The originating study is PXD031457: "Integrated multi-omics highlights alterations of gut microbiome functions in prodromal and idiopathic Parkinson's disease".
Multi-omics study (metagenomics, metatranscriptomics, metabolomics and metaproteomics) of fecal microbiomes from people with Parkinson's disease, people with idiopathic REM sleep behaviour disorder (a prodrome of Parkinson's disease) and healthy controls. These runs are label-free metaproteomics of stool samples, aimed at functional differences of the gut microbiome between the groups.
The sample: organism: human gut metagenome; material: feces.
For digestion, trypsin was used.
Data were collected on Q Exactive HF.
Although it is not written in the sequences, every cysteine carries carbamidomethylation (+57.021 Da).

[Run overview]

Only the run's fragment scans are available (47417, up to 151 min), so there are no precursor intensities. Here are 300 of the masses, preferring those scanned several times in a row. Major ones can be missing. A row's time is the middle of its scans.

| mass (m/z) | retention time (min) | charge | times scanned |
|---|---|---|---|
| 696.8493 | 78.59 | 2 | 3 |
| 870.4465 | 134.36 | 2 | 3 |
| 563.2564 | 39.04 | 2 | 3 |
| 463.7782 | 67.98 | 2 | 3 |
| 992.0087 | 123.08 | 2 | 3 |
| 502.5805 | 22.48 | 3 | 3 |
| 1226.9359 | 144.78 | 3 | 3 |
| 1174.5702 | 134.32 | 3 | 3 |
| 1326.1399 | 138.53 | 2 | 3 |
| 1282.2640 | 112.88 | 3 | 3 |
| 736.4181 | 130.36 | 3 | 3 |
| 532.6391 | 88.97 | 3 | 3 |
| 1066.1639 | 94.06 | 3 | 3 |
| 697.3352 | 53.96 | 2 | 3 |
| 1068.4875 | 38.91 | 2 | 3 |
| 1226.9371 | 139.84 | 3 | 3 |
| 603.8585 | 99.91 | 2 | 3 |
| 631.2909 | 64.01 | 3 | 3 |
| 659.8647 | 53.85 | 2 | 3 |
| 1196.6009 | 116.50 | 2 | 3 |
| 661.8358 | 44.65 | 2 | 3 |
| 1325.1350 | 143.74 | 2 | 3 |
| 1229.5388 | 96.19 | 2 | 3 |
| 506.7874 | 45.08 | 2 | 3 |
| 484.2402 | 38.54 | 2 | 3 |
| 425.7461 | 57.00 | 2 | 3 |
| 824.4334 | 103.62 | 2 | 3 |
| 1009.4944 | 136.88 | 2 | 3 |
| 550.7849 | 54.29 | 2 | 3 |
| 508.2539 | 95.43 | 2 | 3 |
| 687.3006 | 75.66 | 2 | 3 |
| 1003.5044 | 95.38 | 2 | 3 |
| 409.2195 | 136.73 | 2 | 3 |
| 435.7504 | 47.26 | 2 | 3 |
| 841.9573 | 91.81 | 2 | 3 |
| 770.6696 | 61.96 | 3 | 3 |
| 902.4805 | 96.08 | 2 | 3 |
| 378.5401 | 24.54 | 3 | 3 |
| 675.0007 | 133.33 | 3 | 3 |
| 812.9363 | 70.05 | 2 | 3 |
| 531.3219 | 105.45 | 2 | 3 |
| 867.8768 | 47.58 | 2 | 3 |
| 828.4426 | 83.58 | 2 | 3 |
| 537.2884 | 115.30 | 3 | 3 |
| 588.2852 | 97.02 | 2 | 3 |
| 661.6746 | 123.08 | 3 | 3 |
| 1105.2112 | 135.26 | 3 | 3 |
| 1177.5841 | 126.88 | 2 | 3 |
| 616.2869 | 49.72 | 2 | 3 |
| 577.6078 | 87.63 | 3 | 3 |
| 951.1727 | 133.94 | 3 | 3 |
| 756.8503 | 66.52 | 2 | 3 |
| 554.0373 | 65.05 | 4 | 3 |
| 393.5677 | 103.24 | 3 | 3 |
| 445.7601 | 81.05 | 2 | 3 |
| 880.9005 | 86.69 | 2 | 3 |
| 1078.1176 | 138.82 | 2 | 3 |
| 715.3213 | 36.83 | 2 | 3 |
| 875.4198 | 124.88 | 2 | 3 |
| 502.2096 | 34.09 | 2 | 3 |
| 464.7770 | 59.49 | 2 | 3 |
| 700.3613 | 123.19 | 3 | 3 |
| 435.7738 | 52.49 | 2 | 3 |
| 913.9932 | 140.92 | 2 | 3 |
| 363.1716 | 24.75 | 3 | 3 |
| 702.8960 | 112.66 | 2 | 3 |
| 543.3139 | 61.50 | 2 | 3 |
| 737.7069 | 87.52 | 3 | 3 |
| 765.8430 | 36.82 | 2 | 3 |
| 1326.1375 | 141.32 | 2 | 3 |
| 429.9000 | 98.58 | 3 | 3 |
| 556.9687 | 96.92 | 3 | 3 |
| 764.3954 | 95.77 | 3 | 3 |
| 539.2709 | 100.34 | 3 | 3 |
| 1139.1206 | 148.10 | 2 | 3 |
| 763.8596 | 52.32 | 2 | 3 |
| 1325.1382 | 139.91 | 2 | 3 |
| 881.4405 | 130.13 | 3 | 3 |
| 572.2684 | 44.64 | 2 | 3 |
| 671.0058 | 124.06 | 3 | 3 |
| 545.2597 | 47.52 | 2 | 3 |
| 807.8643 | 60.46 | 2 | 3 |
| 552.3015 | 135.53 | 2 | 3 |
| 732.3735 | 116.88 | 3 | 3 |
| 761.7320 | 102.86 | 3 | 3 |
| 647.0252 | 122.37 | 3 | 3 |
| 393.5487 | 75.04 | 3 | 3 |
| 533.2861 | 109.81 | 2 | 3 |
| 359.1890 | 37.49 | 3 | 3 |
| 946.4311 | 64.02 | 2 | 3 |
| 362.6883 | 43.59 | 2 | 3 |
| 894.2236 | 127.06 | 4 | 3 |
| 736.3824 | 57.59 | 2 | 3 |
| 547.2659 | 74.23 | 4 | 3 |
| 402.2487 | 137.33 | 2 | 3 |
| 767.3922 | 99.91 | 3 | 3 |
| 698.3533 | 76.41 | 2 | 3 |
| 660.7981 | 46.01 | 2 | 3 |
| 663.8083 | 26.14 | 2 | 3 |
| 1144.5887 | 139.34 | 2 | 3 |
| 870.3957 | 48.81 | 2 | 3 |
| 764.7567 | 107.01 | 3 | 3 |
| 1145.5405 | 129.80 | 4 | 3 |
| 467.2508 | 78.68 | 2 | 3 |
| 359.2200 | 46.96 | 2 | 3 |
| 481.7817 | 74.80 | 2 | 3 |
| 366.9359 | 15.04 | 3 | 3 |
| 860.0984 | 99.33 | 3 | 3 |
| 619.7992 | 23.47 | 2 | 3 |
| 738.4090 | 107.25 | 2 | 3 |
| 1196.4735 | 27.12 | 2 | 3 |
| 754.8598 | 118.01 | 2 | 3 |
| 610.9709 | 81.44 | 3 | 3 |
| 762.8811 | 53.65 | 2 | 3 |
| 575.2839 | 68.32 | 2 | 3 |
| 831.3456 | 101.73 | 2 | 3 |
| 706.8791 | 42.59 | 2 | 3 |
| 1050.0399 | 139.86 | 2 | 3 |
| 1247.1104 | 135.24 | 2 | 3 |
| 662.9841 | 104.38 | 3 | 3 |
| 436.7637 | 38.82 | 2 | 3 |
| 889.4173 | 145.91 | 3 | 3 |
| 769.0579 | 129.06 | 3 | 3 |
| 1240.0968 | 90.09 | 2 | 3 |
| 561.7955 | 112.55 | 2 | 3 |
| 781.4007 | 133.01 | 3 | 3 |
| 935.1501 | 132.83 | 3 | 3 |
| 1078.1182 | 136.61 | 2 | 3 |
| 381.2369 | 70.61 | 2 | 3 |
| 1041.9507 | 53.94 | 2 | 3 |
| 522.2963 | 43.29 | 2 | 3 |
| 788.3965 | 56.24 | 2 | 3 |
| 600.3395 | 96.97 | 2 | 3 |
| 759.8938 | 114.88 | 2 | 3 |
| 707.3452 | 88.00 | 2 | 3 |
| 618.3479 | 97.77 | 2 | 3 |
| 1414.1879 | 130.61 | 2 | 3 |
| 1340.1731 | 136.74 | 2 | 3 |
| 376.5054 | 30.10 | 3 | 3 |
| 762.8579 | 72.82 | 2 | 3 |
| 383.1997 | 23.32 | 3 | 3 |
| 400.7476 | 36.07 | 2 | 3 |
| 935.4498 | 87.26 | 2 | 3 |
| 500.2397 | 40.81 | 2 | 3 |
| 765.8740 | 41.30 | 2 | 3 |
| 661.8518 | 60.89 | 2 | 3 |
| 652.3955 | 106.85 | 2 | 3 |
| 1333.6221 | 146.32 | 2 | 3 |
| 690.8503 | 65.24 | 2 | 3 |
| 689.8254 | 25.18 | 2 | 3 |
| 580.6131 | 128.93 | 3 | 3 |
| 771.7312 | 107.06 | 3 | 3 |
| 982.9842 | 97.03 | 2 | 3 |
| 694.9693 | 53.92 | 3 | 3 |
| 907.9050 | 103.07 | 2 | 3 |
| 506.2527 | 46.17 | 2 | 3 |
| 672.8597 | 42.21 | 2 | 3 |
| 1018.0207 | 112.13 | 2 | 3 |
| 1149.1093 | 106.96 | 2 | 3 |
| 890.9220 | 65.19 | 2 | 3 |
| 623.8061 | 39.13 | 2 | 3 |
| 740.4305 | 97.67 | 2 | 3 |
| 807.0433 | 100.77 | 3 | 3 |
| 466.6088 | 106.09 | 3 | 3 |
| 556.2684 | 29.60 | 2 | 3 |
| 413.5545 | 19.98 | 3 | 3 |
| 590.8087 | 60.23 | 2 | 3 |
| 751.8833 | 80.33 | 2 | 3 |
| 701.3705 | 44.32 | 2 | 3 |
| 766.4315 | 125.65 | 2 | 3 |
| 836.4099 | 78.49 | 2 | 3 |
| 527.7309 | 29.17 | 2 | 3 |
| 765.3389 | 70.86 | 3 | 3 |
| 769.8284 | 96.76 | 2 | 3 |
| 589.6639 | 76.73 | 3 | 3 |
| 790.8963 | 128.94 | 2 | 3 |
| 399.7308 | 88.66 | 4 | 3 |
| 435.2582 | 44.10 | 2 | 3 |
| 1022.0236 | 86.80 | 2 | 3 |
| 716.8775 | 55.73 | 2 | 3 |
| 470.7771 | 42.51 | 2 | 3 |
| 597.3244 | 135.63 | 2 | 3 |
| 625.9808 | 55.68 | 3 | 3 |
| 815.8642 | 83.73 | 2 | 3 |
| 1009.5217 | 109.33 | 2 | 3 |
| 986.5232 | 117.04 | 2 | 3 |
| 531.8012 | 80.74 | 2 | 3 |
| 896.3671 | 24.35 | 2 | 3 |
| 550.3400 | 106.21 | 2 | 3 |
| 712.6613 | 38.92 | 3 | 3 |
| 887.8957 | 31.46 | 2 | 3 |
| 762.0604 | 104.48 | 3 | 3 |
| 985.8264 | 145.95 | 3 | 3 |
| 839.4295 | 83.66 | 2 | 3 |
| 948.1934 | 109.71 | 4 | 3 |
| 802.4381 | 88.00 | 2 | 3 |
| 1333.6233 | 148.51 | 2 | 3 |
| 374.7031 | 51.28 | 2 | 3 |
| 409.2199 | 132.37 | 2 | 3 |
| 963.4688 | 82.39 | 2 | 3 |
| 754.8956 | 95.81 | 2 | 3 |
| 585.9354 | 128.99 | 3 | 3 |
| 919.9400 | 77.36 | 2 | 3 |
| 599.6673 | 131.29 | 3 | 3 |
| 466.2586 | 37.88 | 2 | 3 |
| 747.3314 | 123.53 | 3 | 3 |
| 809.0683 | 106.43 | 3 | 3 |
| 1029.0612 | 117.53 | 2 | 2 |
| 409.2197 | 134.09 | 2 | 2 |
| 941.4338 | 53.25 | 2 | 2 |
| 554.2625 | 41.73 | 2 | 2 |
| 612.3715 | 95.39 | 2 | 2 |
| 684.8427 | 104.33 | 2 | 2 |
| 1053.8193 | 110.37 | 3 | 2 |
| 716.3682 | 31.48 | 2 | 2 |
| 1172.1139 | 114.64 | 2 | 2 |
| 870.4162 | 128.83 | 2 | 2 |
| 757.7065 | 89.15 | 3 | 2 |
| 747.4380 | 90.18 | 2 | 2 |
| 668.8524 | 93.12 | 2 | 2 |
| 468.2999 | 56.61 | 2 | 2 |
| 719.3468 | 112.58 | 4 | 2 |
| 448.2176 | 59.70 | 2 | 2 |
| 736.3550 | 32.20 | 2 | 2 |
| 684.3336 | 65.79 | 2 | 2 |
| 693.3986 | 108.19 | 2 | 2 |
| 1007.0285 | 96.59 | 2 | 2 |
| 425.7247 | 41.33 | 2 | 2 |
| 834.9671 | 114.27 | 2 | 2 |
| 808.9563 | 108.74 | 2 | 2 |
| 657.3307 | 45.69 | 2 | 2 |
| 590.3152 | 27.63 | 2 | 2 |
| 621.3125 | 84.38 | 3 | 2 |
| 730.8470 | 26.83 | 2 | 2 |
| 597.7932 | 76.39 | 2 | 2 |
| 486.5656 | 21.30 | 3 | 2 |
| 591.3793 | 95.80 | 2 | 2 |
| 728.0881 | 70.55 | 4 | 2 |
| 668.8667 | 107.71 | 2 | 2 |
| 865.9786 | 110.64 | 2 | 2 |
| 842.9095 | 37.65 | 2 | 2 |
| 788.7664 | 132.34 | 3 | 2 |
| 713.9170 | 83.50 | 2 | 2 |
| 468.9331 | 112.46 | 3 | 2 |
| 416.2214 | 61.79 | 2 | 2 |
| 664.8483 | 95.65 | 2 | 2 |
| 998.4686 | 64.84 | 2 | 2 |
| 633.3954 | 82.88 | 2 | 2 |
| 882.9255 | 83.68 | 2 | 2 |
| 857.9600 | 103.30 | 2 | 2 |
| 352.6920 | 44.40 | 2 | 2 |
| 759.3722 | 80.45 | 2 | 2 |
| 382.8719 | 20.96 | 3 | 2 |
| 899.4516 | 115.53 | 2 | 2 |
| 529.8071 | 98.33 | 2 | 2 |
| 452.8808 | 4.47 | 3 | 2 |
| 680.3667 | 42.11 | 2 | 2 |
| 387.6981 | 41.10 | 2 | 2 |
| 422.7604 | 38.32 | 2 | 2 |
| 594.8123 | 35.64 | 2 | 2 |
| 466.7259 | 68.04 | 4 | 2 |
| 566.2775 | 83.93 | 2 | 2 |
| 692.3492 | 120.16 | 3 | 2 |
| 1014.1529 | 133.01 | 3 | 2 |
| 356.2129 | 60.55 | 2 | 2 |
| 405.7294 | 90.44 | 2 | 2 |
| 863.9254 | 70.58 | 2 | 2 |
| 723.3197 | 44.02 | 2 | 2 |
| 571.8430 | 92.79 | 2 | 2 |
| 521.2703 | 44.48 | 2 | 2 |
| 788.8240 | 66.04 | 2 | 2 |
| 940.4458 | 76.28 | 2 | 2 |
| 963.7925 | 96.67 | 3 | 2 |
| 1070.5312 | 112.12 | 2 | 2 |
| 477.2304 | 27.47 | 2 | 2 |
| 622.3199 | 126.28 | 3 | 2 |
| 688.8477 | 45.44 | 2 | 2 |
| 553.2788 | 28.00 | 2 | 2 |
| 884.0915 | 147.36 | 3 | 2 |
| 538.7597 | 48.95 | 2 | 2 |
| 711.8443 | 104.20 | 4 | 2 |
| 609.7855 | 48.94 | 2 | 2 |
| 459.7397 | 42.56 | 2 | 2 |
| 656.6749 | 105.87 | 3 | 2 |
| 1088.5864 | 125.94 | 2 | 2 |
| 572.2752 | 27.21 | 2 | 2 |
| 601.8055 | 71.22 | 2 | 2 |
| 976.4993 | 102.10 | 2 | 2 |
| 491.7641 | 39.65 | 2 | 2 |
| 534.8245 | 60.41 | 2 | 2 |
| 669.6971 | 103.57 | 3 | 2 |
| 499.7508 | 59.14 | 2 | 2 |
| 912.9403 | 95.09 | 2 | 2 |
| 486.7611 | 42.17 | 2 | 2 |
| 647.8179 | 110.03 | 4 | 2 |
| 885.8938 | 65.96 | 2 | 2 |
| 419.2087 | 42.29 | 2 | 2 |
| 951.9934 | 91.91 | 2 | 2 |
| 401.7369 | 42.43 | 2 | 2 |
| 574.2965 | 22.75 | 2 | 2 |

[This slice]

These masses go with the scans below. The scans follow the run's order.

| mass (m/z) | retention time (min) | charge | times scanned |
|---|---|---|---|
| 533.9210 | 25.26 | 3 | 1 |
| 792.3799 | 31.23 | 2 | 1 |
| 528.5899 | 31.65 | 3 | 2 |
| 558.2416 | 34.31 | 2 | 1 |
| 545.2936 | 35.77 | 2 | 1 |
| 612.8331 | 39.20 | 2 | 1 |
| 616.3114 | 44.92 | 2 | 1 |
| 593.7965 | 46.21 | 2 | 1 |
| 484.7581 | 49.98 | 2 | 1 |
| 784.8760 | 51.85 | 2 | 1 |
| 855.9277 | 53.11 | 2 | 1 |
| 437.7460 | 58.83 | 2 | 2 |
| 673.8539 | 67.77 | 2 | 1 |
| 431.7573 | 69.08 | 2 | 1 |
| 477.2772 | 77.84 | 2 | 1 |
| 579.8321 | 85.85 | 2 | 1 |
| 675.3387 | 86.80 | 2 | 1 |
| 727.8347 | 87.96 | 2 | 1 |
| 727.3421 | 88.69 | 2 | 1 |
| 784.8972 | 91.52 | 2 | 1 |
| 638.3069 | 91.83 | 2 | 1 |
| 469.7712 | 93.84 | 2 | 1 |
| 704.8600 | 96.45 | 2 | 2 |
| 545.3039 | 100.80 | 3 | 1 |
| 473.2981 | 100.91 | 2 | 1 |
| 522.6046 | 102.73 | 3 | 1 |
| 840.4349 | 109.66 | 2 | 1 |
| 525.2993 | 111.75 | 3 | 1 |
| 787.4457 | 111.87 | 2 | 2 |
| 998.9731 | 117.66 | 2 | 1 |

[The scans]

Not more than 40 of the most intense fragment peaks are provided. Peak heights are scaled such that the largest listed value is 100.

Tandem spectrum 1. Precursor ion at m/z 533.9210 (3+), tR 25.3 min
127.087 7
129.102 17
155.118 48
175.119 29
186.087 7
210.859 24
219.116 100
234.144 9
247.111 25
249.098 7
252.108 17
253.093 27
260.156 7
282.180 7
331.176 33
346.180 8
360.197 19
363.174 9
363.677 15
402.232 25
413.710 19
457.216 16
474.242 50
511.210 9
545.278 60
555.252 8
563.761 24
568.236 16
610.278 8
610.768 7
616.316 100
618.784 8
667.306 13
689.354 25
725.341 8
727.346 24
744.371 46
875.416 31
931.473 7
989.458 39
Proposed sequence: M(ox)VVQHNMQAANANR (secure)
Assigned peaks: y1 at 175.119 | internal-AN at 186.087 | a2 at 219.116 | b2 at 247.111 | internal-HN at 252.108 | b3-CH4SO at 282.180 | b3 at 346.180 | y3 at 360.197 | b6^2+ at 363.174 | b4-NH3 at 457.216 | b4 at 474.242 | internal-QHNM at 511.210 | y5 at 545.278 | b10-NH3^2+ at 555.252 | b10^2+ at 563.761 | y6 at 616.316 | b6 at 725.341 | y7-NH3 at 727.346 | y7 at 744.371 | y8 at 875.416 | y9 at 989.458

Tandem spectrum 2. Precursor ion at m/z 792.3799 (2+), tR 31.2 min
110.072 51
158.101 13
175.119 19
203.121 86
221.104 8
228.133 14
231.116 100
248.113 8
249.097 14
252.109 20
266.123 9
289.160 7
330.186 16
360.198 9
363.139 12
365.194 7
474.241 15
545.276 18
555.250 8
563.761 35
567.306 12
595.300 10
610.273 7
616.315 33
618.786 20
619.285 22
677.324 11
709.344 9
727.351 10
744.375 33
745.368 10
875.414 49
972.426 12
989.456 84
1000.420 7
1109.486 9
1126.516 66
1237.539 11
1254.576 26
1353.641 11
Against scan 1, this peptide measures about 16.00 Da lighter. Recurring here: that scan's y1, y3, y5, y6, y7, y8 and y9. Shifted by that mass: scan 1's b2 to 231.116, b3 to 330.186, b6 to 709.344.
Proposed sequence: MVVQHNMQAANANR (secure)
Assigned peaks: imm. H at 110.072 | y1 at 175.119 | a2 at 203.121 | internal-VQ at 228.133 | b2 at 231.116 | internal-HN at 252.109 | internal-QH at 266.123 | y2 at 289.160 | b3 at 330.186 | y3 at 360.198 | internal-VQH at 365.194 | y4 at 474.241 | y5 at 545.276 | y10-NH3^2+ at 555.250 | y10^2+ at 563.761 | a5 at 567.306 | b5 at 595.300 | y6 at 616.315 | y12^2+ at 677.324 | b6 at 709.344 | y7-NH3 at 727.351 | y7 at 744.375 | y8 at 875.414 | y9-NH3 at 972.426 | y9 at 989.456 | y10-NH3 at 1109.486 | y10 at 1126.516 | y11-NH3 at 1237.539 | y11 at 1254.576 | y12 at 1353.641

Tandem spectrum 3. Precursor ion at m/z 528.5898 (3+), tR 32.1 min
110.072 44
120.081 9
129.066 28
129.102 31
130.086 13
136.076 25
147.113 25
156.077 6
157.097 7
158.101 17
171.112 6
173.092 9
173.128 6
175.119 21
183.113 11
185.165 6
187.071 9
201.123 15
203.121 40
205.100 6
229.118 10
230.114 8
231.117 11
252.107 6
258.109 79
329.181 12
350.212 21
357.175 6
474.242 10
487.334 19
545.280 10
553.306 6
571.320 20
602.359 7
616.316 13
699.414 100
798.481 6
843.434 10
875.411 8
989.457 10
The same neutral mass as scan 2, at another charge. The peaks in common include that scan's b2, y1, y4, y5, y6, y8 and y9.
Proposed sequence: MVVQHNMQAANANR (secure)
Assigned peaks: imm. H at 110.072 | y1 at 175.119 | a2 at 203.121 | b2 at 231.117 | y4 at 474.242 | y5 at 545.280 | y6 at 616.316 | y8 at 875.411 | y9 at 989.457

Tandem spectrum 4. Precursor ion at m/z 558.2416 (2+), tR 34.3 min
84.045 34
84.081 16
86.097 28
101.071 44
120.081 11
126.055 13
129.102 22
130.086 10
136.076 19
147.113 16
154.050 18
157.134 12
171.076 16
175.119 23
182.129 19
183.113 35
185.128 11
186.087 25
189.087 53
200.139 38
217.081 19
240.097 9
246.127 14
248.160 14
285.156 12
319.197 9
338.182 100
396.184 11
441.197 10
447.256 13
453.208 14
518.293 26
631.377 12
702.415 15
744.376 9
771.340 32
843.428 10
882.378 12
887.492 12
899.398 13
Proposed sequence: SEQGNFDYR (secure)
Assigned peaks: imm. E-H2O at 84.045 | imm. Q at 101.071 | imm. F at 120.081 | imm. Y at 136.076 | y1 at 175.119 | a2 at 189.087 | b2 at 217.081 | y2 at 338.182 | y7-H2O^2+ at 441.197 | y3 at 453.208 | y6 at 771.340 | y7-NH3 at 882.378 | y7 at 899.398

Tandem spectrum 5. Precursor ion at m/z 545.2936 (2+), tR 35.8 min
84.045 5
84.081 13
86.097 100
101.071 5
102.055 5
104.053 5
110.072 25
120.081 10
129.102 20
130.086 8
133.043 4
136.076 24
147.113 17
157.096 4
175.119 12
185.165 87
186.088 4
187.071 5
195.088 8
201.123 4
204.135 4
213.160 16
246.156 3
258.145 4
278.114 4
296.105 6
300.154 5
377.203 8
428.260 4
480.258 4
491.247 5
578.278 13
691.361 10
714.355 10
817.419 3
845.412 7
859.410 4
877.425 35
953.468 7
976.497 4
Proposed sequence: LVGELSNTEK (secure)
Assigned peaks: imm. E-H2O at 84.045 | imm. K-NH3 at 84.081 | imm. L/I at 86.097 | imm. E at 102.055 | y1-H2O at 129.102 | y1-NH3 at 130.086 | y1 at 147.113 | internal-VG at 157.096 | a2 at 185.165 | internal-GE at 187.071 | internal-LS at 201.123 | b2 at 213.160 | y2-H2O at 258.145 | internal-GEL at 300.154 | y3 at 377.203 | y4 at 491.247 | y5 at 578.278 | y6 at 691.361 | y8-H2O at 859.410 | y8 at 877.425 | y9 at 976.497

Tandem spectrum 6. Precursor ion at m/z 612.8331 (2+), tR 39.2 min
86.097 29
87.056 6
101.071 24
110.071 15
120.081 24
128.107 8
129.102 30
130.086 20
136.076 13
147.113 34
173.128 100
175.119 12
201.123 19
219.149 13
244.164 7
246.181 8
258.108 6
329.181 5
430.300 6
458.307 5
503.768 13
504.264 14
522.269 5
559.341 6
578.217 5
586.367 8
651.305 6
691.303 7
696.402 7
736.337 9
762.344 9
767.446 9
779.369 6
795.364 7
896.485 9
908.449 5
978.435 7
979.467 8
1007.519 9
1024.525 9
Proposed sequence: SIQEAHELAVK (secure)
Assigned peaks: imm. L/I at 86.097 | imm. Q at 101.071 | imm. H at 110.071 | y1-H2O at 129.102 | y1-NH3 at 130.086 | y1 at 147.113 | a2 at 173.128 | b2 at 201.123 | y2 at 246.181 | internal-QE at 258.108 | b3 at 329.181 | y4 at 430.300 | y9-H2O^2+ at 503.768 | y9-NH3^2+ at 504.264 | y5 at 559.341 | y6 at 696.402 | y7 at 767.446 | b7 at 795.364 | y8 at 896.485 | b8 at 908.449 | b9 at 979.467 | y9-NH3 at 1007.519 | y9 at 1024.525

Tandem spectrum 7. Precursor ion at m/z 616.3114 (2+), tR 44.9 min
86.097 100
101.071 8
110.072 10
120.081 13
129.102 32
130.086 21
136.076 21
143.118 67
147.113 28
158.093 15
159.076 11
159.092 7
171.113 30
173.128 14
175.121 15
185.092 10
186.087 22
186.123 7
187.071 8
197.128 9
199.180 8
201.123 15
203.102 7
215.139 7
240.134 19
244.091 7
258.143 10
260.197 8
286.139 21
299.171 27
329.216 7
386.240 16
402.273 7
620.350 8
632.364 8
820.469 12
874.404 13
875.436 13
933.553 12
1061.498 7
Proposed sequence: GLDADQTEAAIK (secure)
Assigned peaks: imm. L/I at 86.097 | imm. Q at 101.071 | y1-H2O at 129.102 | y1-NH3 at 130.086 | a2 at 143.118 | y1 at 147.113 | internal-DA-CO at 159.076 | b2 at 171.113 | internal-DA at 187.071 | internal-DQ at 244.091 | a3 at 258.143 | y2 at 260.197 | b3 at 286.139 | y4 at 402.273 | y6 at 632.364 | y8 at 875.436 | y10 at 1061.498

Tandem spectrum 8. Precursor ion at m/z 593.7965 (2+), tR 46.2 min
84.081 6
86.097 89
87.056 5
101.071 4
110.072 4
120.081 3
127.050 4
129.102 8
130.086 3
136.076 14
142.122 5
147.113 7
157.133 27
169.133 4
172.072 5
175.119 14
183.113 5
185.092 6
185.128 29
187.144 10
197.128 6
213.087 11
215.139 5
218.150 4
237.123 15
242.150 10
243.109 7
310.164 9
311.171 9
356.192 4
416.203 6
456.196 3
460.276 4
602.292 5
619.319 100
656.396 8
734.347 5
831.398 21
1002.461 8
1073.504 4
Proposed sequence: IAGNPDPAFER (secure)
Assigned peaks: imm. L/I at 86.097 | imm. N at 87.056 | imm. F at 120.081 | a2 at 157.133 | internal-GN at 172.072 | y1 at 175.119 | internal-PD-CO at 185.092 | b2 at 185.128 | internal-PD at 213.087 | b3 at 242.150 | internal-AGN at 243.109 | y5^2+ at 310.164 | b4 at 356.192 | y7^2+ at 416.203 | y5-NH3 at 602.292 | y5 at 619.319 | y6 at 734.347 | y7 at 831.398 | y9 at 1002.461 | y10 at 1073.504

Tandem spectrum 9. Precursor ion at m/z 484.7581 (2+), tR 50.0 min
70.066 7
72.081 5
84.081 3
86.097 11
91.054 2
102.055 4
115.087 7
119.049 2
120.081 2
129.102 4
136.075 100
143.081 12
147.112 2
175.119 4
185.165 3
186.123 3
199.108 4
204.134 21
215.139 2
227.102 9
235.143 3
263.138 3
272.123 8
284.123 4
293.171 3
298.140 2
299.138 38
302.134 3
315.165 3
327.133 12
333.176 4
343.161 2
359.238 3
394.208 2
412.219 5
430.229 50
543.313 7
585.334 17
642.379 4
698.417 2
Proposed sequence: YYVIPEGK (secure)
Assigned peaks: imm. P at 70.066 | imm. V at 72.081 | imm. K-NH3 at 84.081 | imm. L/I at 86.097 | imm. E at 102.055 | y1-H2O at 129.102 | imm. Y at 136.075 | y1 at 147.112 | y2-H2O at 186.123 | internal-PE-CO at 199.108 | y2 at 204.134 | internal-PE at 227.102 | internal-YV-CO at 235.143 | internal-YV at 263.138 | internal-PEG at 284.123 | a2 at 299.138 | y3-H2O at 315.165 | b2 at 327.133 | y3 at 333.176 | y4-H2O at 412.219 | y4 at 430.229 | y5 at 543.313 | y6 at 642.379
Probable co-eluting peptide: AAEIPEAIR/2 at m/z 485.27, with b2 at 143.081 | y1 at 175.119 | b3 at 272.123 | y3 at 359.238 | y5 at 585.334 | y6 at 698.417

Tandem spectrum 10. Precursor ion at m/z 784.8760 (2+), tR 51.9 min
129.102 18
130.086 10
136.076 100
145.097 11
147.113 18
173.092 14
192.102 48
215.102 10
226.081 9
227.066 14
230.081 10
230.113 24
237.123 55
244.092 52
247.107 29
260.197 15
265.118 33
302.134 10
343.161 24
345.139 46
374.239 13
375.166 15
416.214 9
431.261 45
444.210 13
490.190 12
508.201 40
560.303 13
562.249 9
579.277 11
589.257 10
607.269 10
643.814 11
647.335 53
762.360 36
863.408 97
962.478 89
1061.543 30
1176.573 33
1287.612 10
Proposed sequence: YTQDVVTDSEGNLK (secure)
Assigned peaks: y1-H2O at 129.102 | y1-NH3 at 130.086 | imm. Y at 136.076 | y1 at 147.113 | internal-DV at 215.102 | internal-TQ at 230.113 | a2 at 237.123 | internal-QD at 244.092 | b2-H2O at 247.107 | y2 at 260.197 | b2 at 265.118 | internal-QDV at 343.161 | internal-TQD at 345.139 | y3 at 374.239 | b3-H2O at 375.166 | y4 at 431.261 | internal-TQDV at 444.210 | b4-H2O at 490.190 | b4 at 508.201 | y5 at 560.303 | a5 at 579.277 | b5-H2O at 589.257 | b5 at 607.269 | y12-H2O^2+ at 643.814 | y6 at 647.335 | y7 at 762.360 | y8 at 863.408 | y9 at 962.478 | y10 at 1061.543 | y11 at 1176.573 | y12-NH3 at 1287.612

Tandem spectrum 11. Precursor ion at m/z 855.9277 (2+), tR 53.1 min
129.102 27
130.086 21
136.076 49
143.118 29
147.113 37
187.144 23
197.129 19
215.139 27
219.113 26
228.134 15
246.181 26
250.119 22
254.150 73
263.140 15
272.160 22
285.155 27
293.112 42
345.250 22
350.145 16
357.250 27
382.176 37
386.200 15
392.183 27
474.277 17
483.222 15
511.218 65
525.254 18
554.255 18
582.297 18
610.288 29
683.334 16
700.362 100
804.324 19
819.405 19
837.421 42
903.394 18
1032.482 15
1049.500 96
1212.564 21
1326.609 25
Proposed sequence: LTGINYPDHPENNVK (secure)
Assigned peaks: y1-H2O at 129.102 | y1-NH3 at 130.086 | imm. Y at 136.076 | y1 at 147.113 | a2 at 187.144 | b2-H2O at 197.129 | b2 at 215.139 | internal-IN at 228.134 | y2 at 246.181 | b3-H2O at 254.150 | b3 at 272.160 | internal-GIN at 285.155 | internal-PDH at 350.145 | internal-TGIN at 386.200 | y9^2+ at 525.254 | internal-PENNV at 554.255 | b11-H2O^2+ at 610.288 | y6-NH3 at 683.334 | y6 at 700.362 | y7-H2O at 819.405 | y7 at 837.421 | y9-NH3 at 1032.482 | y9 at 1049.500 | y10 at 1212.564 | y11 at 1326.609

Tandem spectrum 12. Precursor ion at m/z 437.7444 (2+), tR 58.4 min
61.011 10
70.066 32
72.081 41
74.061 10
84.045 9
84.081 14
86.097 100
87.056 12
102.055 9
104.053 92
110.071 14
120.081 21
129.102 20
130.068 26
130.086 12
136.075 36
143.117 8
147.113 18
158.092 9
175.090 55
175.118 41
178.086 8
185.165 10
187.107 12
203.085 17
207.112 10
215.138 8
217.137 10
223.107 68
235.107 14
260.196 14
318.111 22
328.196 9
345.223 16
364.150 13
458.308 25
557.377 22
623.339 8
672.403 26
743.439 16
Proposed sequence: MADVIGIR (secure)
Assigned peaks: imm. V at 72.081 | imm. L/I at 86.097 | imm. M at 104.053 | y1-NH3 at 158.092 | a2 at 175.090 | y1 at 175.118 | b2 at 203.085 | b3 at 318.111 | y3-NH3 at 328.196 | y3 at 345.223 | y4 at 458.308 | y5 at 557.377 | y6 at 672.403 | y7 at 743.439

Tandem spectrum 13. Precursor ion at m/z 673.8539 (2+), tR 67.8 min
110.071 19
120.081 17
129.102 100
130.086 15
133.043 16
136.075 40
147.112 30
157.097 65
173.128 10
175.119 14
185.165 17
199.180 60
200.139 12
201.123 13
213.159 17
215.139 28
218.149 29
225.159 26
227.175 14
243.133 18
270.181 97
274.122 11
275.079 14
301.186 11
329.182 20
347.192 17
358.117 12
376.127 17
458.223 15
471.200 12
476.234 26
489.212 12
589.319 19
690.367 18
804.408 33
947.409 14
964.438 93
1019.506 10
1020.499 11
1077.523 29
Proposed sequence: GVLICNTLEEAK (secure)
Assigned peaks: a2 at 129.102 | y1-NH3 at 130.086 | imm. C(cam) at 133.043 | y1 at 147.112 | b2 at 157.097 | internal-VL-CO at 185.165 | internal-LI-CO at 199.180 | y2-H2O at 200.139 | y2-NH3 at 201.123 | internal-VL at 213.159 | internal-TL at 215.139 | y2 at 218.149 | internal-LI at 227.175 | internal-LE at 243.133 | b3 at 270.181 | internal-IC at 274.122 | internal-CN at 275.079 | y3-H2O at 329.182 | y3 at 347.192 | internal-CNT-H2O at 358.117 | internal-CNT at 376.127 | y4-H2O at 458.223 | y4 at 476.234 | internal-ICNT at 489.212 | y5 at 589.319 | y6 at 690.367 | y7 at 804.408 | y8-NH3 at 947.409 | y8 at 964.438 | y9 at 1077.523

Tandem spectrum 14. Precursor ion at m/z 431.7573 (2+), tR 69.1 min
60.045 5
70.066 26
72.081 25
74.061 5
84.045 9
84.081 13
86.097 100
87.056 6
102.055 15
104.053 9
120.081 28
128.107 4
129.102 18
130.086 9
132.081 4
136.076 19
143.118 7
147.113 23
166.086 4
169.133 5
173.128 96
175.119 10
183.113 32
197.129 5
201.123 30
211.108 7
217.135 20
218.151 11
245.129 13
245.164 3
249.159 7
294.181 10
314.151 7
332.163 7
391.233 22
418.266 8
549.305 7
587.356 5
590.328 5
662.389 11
Proposed sequence: SLMLSLAK (secure)
Assigned peaks: a1 at 60.045 | imm. K-NH3 at 84.081 | imm. L/I at 86.097 | imm. M at 104.053 | y1-H2O at 129.102 | y1-NH3 at 130.086 | y1 at 147.113 | a2 at 173.128 | b2-H2O at 183.113 | b2 at 201.123 | internal-LM-CO at 217.135 | y2 at 218.151 | internal-LM at 245.129 | b3-H2O at 314.151 | b3 at 332.163 | y4 at 418.266 | y6 at 662.389

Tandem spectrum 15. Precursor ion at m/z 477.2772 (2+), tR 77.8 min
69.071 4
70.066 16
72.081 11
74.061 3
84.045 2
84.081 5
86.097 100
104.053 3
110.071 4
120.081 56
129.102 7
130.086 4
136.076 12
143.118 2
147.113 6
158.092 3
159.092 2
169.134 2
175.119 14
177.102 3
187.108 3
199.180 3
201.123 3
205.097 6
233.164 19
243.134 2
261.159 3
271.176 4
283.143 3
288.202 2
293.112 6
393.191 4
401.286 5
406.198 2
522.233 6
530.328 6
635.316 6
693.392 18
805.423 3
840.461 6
Proposed sequence: IFYEIIR (probable)
Assigned peaks: imm. E-H2O at 84.045 | imm. L/I at 86.097 | imm. F at 120.081 | imm. Y at 136.076 | y1-NH3 at 158.092 | y1 at 175.119 | a2 at 233.164 | internal-EI at 243.134 | b2 at 261.159 | y2-NH3 at 271.176 | y2 at 288.202 | internal-YE at 293.112 | y3 at 401.286 | internal-YEI at 406.198 | y4 at 530.328 | y5 at 693.392 | y6 at 840.461

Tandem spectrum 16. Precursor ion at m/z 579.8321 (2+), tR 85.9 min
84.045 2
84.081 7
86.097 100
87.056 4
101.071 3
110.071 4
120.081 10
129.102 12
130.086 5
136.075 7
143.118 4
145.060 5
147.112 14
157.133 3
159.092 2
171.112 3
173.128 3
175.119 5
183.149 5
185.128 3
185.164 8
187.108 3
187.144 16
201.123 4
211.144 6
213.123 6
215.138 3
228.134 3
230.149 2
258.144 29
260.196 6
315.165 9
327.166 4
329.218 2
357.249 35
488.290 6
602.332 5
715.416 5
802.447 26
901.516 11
Proposed sequence: SGLVSLNMPLK (secure)
Assigned peaks: imm. K-NH3 at 84.081 | imm. L/I at 86.097 | imm. N at 87.056 | y1-H2O at 129.102 | y1-NH3 at 130.086 | internal-GL-CO at 143.118 | b2 at 145.060 | y1 at 147.112 | internal-GL at 171.112 | internal-SL-CO at 173.128 | internal-PL-CO at 183.149 | internal-VS at 187.108 | internal-SL at 201.123 | internal-PL at 211.144 | internal-LN at 228.134 | a3 at 230.149 | b3 at 258.144 | y2 at 260.196 | internal-SLN at 315.165 | y3 at 357.249 | y4 at 488.290 | y5 at 602.332 | y6 at 715.416 | y7 at 802.447 | y8 at 901.516

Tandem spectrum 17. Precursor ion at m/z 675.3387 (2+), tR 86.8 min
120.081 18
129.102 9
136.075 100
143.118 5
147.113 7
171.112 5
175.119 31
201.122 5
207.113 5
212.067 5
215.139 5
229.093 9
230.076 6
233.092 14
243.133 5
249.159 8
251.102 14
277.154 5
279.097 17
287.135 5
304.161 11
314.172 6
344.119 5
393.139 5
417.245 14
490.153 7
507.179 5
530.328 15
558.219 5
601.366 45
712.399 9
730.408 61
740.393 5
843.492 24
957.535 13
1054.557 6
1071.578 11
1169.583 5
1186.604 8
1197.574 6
Proposed sequence: YDNNLEALIER (secure)
Assigned peaks: imm. Y at 136.075 | y1 at 175.119 | internal-LE-CO at 215.139 | internal-NN at 229.093 | internal-DN at 230.076 | internal-LE at 243.133 | a2 at 251.102 | b2 at 279.097 | y2-NH3 at 287.135 | y2 at 304.161 | internal-LEA at 314.172 | internal-DNN at 344.119 | b3 at 393.139 | y3 at 417.245 | b4-NH3 at 490.153 | b4 at 507.179 | y4 at 530.328 | y5 at 601.366 | y6-H2O at 712.399 | y6 at 730.408 | y7 at 843.492 | y8 at 957.535 | y9-NH3 at 1054.557 | y9 at 1071.578 | y10-NH3 at 1169.583 | y10 at 1186.604

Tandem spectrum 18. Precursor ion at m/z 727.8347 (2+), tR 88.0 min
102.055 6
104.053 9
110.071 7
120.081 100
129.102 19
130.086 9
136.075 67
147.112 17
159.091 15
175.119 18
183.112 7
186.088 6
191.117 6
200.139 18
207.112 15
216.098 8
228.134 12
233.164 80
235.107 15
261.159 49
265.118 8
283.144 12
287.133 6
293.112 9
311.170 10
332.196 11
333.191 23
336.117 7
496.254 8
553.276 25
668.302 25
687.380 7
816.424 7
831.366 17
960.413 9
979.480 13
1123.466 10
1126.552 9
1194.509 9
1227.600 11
Proposed sequence: LFAYEYN(deam)GYWK (secure)
Assigned peaks: imm. E at 102.055 | imm. F at 120.081 | y1-H2O at 129.102 | y1-NH3 at 130.086 | imm. Y at 136.075 | y1 at 147.112 | imm. W at 159.091 | internal-AY-CO at 207.112 | a2 at 233.164 | internal-AY at 235.107 | b2 at 261.159 | internal-YE-CO at 265.118 | internal-YE at 293.112 | b3 at 332.196 | y2 at 333.191 | internal-YN(deam)G at 336.117 | y3 at 496.254 | y4 at 553.276 | y5 at 668.302 | y6 at 831.366 | y7 at 960.413 | y8 at 1123.466 | y9 at 1194.509

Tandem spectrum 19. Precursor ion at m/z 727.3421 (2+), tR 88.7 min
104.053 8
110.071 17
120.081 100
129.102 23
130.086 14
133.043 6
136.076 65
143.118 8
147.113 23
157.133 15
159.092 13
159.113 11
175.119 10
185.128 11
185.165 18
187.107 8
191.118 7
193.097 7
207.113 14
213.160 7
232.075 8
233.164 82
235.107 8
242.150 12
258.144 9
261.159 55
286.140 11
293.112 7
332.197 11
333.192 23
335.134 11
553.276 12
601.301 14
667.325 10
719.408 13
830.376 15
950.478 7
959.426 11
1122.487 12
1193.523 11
Relative to scan 18, the neutral mass is about 0.99 Da lighter. Recurring here: that scan's b2, b3, y1, y2 and y4. Shifted by that mass: that scan's y5 to 667.325, y6 to 830.376, y7 to 959.426, y8 to 1122.487, y9 to 1193.523.
Proposed sequence: LFAYEYNGYWK (secure)
Assigned peaks: imm. F at 120.081 | y1-H2O at 129.102 | y1-NH3 at 130.086 | imm. Y at 136.076 | y1 at 147.113 | imm. W at 159.092 | internal-AY-CO at 207.113 | a2 at 233.164 | internal-AY at 235.107 | b2 at 261.159 | internal-YE at 293.112 | b3 at 332.197 | y2 at 333.192 | internal-YNG at 335.134 | y4 at 553.276 | y5 at 667.325 | y6 at 830.376 | y7 at 959.426 | y8 at 1122.487 | y9 at 1193.523

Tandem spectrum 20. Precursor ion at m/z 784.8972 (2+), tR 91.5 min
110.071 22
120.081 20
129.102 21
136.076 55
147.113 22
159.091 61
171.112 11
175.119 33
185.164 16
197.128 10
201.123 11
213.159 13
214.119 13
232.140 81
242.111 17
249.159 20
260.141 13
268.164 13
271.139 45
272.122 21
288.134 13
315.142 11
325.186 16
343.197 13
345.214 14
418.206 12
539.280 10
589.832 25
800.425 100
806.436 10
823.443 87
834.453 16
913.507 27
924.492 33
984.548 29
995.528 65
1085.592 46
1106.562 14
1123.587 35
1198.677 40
Proposed sequence: GTTWQATPGLFAYR (probable)
Assigned peaks: imm. F at 120.081 | imm. Y at 136.076 | imm. W at 159.091 | y1 at 175.119 | b3-H2O at 242.111 | internal-PGL at 268.164 | y7 at 823.443 | y8 at 924.492 | y9 at 995.528 | y10-NH3 at 1106.562 | y10 at 1123.587
Probable co-eluting peptide: VNGVLTALPVSVADGR/2 at m/z 784.44, with b2 at 214.119 | y2 at 232.140 | b3 at 271.139 | y4 at 418.206 | y8 at 800.425 | y9 at 913.507 | y10 at 984.548 | y11 at 1085.592 | y12 at 1198.677

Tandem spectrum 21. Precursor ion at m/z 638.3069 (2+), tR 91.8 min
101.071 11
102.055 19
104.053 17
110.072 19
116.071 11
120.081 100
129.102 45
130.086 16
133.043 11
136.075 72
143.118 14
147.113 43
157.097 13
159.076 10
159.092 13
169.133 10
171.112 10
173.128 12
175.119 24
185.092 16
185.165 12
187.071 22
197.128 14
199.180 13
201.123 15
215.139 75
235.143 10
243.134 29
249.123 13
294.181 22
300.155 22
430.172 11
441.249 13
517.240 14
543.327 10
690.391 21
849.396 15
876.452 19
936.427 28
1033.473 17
Proposed sequence: IEPSMNYFFK (secure)
Assigned peaks: imm. E at 102.055 | imm. M at 104.053 | imm. F at 120.081 | y1-H2O at 129.102 | y1-NH3 at 130.086 | imm. Y at 136.075 | y1 at 147.113 | internal-PS-CO at 157.097 | internal-PS at 185.092 | a2 at 215.139 | b2 at 243.134 | y2 at 294.181 | internal-PSMN at 430.172 | y3 at 441.249 | y8^2+ at 517.240 | y6 at 849.396 | y7 at 936.427 | y8 at 1033.473

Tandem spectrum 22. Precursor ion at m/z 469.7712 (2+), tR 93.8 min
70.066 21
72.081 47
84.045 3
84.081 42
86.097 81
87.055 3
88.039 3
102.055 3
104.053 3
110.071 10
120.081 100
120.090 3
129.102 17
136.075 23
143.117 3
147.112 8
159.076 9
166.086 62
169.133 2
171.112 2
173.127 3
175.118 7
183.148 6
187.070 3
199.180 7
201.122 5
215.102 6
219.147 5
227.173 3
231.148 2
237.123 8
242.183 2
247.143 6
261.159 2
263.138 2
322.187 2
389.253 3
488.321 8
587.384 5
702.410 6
Proposed sequence: KLFVVDAF (secure)
Assigned peaks: imm. V at 72.081 | imm. K-NH3 at 84.081 | imm. L/I at 86.097 | imm. D at 88.039 | imm. F at 120.081 | internal-DA-CO at 159.076 | y1 at 166.086 | internal-DA at 187.070 | internal-VD at 215.102 | internal-FV-CO at 219.147 | y2 at 237.123 | b2 at 242.183 | internal-FV at 247.143 | internal-LF at 261.159 | b3 at 389.253 | b4 at 488.321 | b5 at 587.384 | b6 at 702.410

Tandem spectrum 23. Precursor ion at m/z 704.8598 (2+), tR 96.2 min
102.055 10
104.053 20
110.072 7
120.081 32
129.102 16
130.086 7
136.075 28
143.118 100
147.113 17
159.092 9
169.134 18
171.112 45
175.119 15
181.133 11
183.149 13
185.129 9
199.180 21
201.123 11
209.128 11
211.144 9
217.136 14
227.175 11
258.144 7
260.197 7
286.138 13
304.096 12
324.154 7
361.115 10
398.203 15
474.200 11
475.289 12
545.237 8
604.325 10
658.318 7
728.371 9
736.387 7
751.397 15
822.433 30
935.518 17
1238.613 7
Proposed sequence: GIDGMIAFENTIK (secure)
Assigned peaks: imm. E at 102.055 | imm. M at 104.053 | imm. F at 120.081 | y1-H2O at 129.102 | y1-NH3 at 130.086 | a2 at 143.118 | y1 at 147.113 | b2 at 171.112 | internal-IA at 185.129 | a3 at 258.144 | y2 at 260.197 | b3 at 286.138 | internal-DGM at 304.096 | b5 at 474.200 | y4 at 475.289 | y5 at 604.325 | b7 at 658.318 | y6 at 751.397 | y7 at 822.433 | y8 at 935.518 | y11 at 1238.613

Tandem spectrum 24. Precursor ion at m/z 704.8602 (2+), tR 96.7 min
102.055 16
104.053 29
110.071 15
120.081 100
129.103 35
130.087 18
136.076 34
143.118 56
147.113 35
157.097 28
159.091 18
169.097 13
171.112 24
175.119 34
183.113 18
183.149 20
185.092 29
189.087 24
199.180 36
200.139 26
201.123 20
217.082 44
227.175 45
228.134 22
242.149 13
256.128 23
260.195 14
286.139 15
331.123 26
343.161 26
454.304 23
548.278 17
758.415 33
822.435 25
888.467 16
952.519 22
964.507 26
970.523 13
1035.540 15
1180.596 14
Same precursor as scan 23. The peaks in common include that scan's b2, b3, y1, y2 and y7.
Proposed sequence: GIDGMIAFENTIK (secure)
Assigned peaks: imm. E at 102.055 | imm. M at 104.053 | imm. F at 120.081 | y1-H2O at 129.103 | y1-NH3 at 130.087 | a2 at 143.118 | y1 at 147.113 | b2 at 171.112 | y2 at 260.195 | b3 at 286.139 | b4 at 343.161 | y7 at 822.435

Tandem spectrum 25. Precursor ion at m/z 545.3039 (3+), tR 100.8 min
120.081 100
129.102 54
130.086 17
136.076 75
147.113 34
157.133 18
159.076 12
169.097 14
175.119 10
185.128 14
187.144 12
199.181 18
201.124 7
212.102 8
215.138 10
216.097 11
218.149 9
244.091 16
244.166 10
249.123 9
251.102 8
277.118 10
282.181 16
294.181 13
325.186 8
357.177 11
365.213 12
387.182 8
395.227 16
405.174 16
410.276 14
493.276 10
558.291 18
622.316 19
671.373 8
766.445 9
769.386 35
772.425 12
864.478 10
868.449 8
Proposed sequence: NELKPALVFEQFAK (secure)
Assigned peaks: imm. F at 120.081 | y1-H2O at 129.102 | y1-NH3 at 130.086 | y1 at 147.113 | internal-PA at 169.097 | y2-NH3 at 201.124 | a2 at 216.097 | y2 at 218.149 | b2 at 244.091 | internal-FE-CO at 249.123 | internal-FE at 277.118 | internal-PAL at 282.181 | b3 at 357.177 | y3 at 365.213 | internal-FEQ at 405.174 | internal-LKPA at 410.276 | y4 at 493.276 | y5 at 622.316 | b7 at 766.445 | y6 at 769.386 | y7 at 868.449
Probable co-eluting peptide: LASALDYETLYTFK/3 at m/z 545.62, with b2 at 185.128 | y2 at 294.181 | y3 at 395.227 | y4 at 558.291 | y5 at 671.373 | y6 at 772.425

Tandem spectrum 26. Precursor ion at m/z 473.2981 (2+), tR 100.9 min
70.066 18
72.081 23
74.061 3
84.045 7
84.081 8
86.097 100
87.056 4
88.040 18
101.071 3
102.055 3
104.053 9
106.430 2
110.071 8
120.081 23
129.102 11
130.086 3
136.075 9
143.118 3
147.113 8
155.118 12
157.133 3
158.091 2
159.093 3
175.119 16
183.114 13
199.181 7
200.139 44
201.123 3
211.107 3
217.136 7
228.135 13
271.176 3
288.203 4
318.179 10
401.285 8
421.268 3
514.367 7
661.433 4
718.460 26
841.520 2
Proposed sequence: NLGFLILR (secure)
Assigned peaks: imm. L/I at 86.097 | a1 at 87.056 | imm. F at 120.081 | y1-NH3 at 158.091 | y1 at 175.119 | a2 at 200.139 | b2-NH3 at 211.107 | b2 at 228.135 | y2-NH3 at 271.176 | y2 at 288.203 | internal-LGF at 318.179 | y3 at 401.285 | y4 at 514.367 | y5 at 661.433 | y6 at 718.460

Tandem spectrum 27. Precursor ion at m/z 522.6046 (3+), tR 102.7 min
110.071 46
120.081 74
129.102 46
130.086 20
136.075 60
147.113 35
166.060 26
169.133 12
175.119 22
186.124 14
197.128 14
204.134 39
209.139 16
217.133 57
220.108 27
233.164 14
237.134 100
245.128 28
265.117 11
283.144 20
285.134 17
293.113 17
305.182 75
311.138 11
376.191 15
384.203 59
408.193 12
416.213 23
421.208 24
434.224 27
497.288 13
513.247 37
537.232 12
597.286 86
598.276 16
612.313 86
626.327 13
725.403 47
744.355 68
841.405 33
Proposed sequence: VHFLDLPFYETGK (secure)
Assigned peaks: imm. H at 110.071 | imm. F at 120.081 | y1-H2O at 129.102 | y1-NH3 at 130.086 | imm. Y at 136.075 | y1 at 147.113 | y2-H2O at 186.124 | y2 at 204.134 | a2 at 209.139 | internal-PF-CO at 217.133 | b2 at 237.134 | internal-PF at 245.128 | internal-YE-CO at 265.117 | internal-FY-CO at 283.144 | internal-HF at 285.134 | internal-YE at 293.113 | y3 at 305.182 | internal-FY at 311.138 | b3 at 384.203 | internal-PFY at 408.193 | y4-H2O at 416.213 | y7^2+ at 421.208 | y4 at 434.224 | b4 at 497.288 | internal-HFLD at 513.247 | internal-PFYE at 537.232 | y5 at 597.286 | b5 at 612.313 | b6 at 725.403 | y6 at 744.355 | y7 at 841.405

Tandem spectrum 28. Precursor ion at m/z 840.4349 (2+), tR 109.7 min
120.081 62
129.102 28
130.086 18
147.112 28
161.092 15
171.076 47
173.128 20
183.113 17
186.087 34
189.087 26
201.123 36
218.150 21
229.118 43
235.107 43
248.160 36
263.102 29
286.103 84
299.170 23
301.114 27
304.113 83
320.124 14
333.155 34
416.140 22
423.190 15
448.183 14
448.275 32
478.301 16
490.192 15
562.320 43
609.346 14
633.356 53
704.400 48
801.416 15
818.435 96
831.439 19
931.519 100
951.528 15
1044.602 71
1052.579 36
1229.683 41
Proposed sequence: STDFGQLLNAANSLTK (secure)
Assigned peaks: imm. F at 120.081 | y1-H2O at 129.102 | y1-NH3 at 130.086 | y1 at 147.112 | a2 at 161.092 | b2-H2O at 171.076 | internal-SL-CO at 173.128 | internal-SL-H2O at 183.113 | internal-GQ at 186.087 | b2 at 189.087 | internal-SL at 201.123 | internal-DF-CO at 235.107 | y2 at 248.160 | internal-DF at 263.102 | b3-H2O at 286.103 | internal-GQL at 299.170 | b3 at 304.113 | internal-DFG at 320.124 | internal-FGQ at 333.155 | internal-DFGQ at 448.183 | y4 at 448.275 | b5-H2O at 490.192 | y5 at 562.320 | y6 at 633.356 | y8-NH3 at 801.416 | y8 at 818.435 | y9 at 931.519 | y10 at 1044.602 | y12 at 1229.683

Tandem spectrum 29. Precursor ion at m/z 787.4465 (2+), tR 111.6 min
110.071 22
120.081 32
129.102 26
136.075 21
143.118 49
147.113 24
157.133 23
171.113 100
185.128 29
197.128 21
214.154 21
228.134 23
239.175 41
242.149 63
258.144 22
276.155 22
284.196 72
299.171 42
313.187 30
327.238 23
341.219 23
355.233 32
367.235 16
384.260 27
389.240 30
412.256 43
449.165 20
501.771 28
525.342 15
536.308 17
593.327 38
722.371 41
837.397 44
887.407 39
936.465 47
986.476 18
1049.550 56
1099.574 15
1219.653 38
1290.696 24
Proposed sequence: VAIAGILVDEGFIEK (secure)
Assigned peaks: imm. F at 120.081 | y1-H2O at 129.102 | a2 at 143.118 | y1 at 147.113 | internal-AI-CO at 157.133 | b2 at 171.113 | internal-AI at 185.128 | internal-IAG at 242.149 | y2-H2O at 258.144 | y2 at 276.155 | b3 at 284.196 | internal-AIAG at 313.187 | a4 at 327.238 | b4 at 355.233 | a5 at 384.260 | y3 at 389.240 | b5 at 412.256 | internal-DEGF at 449.165 | b6 at 525.342 | y4 at 536.308 | y5 at 593.327 | y6 at 722.371 | y7 at 837.397 | y8 at 936.465 | y9 at 1049.550 | y11 at 1219.653 | y12 at 1290.696

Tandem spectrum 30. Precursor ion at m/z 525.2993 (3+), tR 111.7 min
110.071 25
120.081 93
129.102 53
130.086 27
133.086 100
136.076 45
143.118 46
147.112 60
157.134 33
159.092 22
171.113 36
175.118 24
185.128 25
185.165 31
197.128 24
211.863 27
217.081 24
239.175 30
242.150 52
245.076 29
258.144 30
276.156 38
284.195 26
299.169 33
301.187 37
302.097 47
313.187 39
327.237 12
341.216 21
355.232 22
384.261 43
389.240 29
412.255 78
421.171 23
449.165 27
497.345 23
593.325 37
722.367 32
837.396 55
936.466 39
The same neutral mass as scan 29, in a different charge state and at about the same time. Recurring here: scan 29's b5, y1, y2, y3, y5, y6, y7 and y8.
Proposed sequence: VAIAGILVDEGFIEK (secure)
Assigned peaks: imm. F at 120.081 | y1-H2O at 129.102 | y1-NH3 at 130.086 | a2 at 143.118 | y1 at 147.112 | internal-AI-CO at 157.134 | b2 at 171.113 | internal-AI at 185.128 | internal-DE-CO at 217.081 | internal-IAG at 242.150 | internal-DE at 245.076 | y2-H2O at 258.144 | y2 at 276.156 | b3 at 284.195 | internal-DEG at 302.097 | internal-AIAG at 313.187 | a4 at 327.237 | b4 at 355.232 | a5 at 384.261 | y3 at 389.240 | b5 at 412.255 | internal-DEGF at 449.165 | y5 at 593.325 | y6 at 722.367 | y7 at 837.396 | y8 at 936.466

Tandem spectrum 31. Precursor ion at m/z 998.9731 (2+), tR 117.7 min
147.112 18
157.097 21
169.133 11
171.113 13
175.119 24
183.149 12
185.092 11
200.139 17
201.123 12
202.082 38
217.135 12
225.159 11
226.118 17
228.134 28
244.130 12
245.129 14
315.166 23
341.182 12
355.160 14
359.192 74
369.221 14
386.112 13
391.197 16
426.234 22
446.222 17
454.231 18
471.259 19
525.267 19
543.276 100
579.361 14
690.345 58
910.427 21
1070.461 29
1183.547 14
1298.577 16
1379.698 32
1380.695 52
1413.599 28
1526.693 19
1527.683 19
Proposed sequence: GVSNLLDDICGYFPSPDK (secure)
Assigned peaks: y1 at 147.112 | b2 at 157.097 | internal-PS at 185.092 | internal-NL-CO at 200.139 | internal-SN at 202.082 | internal-FP-CO at 217.135 | b3-H2O at 226.118 | internal-NL at 228.134 | b3 at 244.130 | internal-FP at 245.129 | internal-SNL at 315.166 | y3-H2O at 341.182 | y3 at 359.192 | y4 at 446.222 | b5-NH3 at 454.231 | b5 at 471.259 | y5-H2O at 525.267 | y5 at 543.276 | y6 at 690.345 | y8 at 910.427 | y9 at 1070.461 | y10 at 1183.547 | y11 at 1298.577 | y12 at 1413.599 | y13 at 1526.693 | y13 isotope at 1527.683

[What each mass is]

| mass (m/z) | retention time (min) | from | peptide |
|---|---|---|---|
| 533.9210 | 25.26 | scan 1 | M(ox)VVQHNMQAANANR |
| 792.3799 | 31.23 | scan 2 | MVVQHNMQAANANR |
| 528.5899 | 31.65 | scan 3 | MVVQHNMQAANANR |
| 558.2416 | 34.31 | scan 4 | SEQGNFDYR |
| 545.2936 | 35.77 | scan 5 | LVGELSNTEK |
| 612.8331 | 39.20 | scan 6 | SIQEAHELAVK |
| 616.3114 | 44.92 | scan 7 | GLDADQTEAAIK |
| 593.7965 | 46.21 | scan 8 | IAGNPDPAFER |
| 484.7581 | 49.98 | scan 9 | YYVIPEGK |
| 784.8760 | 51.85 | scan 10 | YTQDVVTDSEGNLK |
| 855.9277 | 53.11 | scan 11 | LTGINYPDHPENNVK |
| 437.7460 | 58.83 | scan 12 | MADVIGIR |
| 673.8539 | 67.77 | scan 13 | GVLICNTLEEAK |
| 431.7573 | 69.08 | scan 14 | SLMLSLAK |
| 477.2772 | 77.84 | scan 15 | IFYEIIR |
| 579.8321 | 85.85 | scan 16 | SGLVSLNMPLK |
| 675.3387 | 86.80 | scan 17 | YDNNLEALIER |
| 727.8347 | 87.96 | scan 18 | LFAYEYN(deam)GYWK |
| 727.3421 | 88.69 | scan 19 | LFAYEYNGYWK |
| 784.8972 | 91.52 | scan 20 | GTTWQATPGLFAYR |
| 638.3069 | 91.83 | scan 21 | IEPSMNYFFK |
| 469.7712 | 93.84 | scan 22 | KLFVVDAF |
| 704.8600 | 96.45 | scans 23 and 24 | GIDGMIAFENTIK |
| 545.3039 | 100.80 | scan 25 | NELKPALVFEQFAK |
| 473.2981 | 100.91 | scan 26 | NLGFLILR |
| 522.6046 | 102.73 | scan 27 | VHFLDLPFYETGK |
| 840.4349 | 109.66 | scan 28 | STDFGQLLNAANSLTK |
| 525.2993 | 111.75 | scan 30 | VAIAGILVDEGFIEK |
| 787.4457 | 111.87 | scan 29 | VAIAGILVDEGFIEK |
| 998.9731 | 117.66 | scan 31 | GVSNLLDDICGYFPSPDK |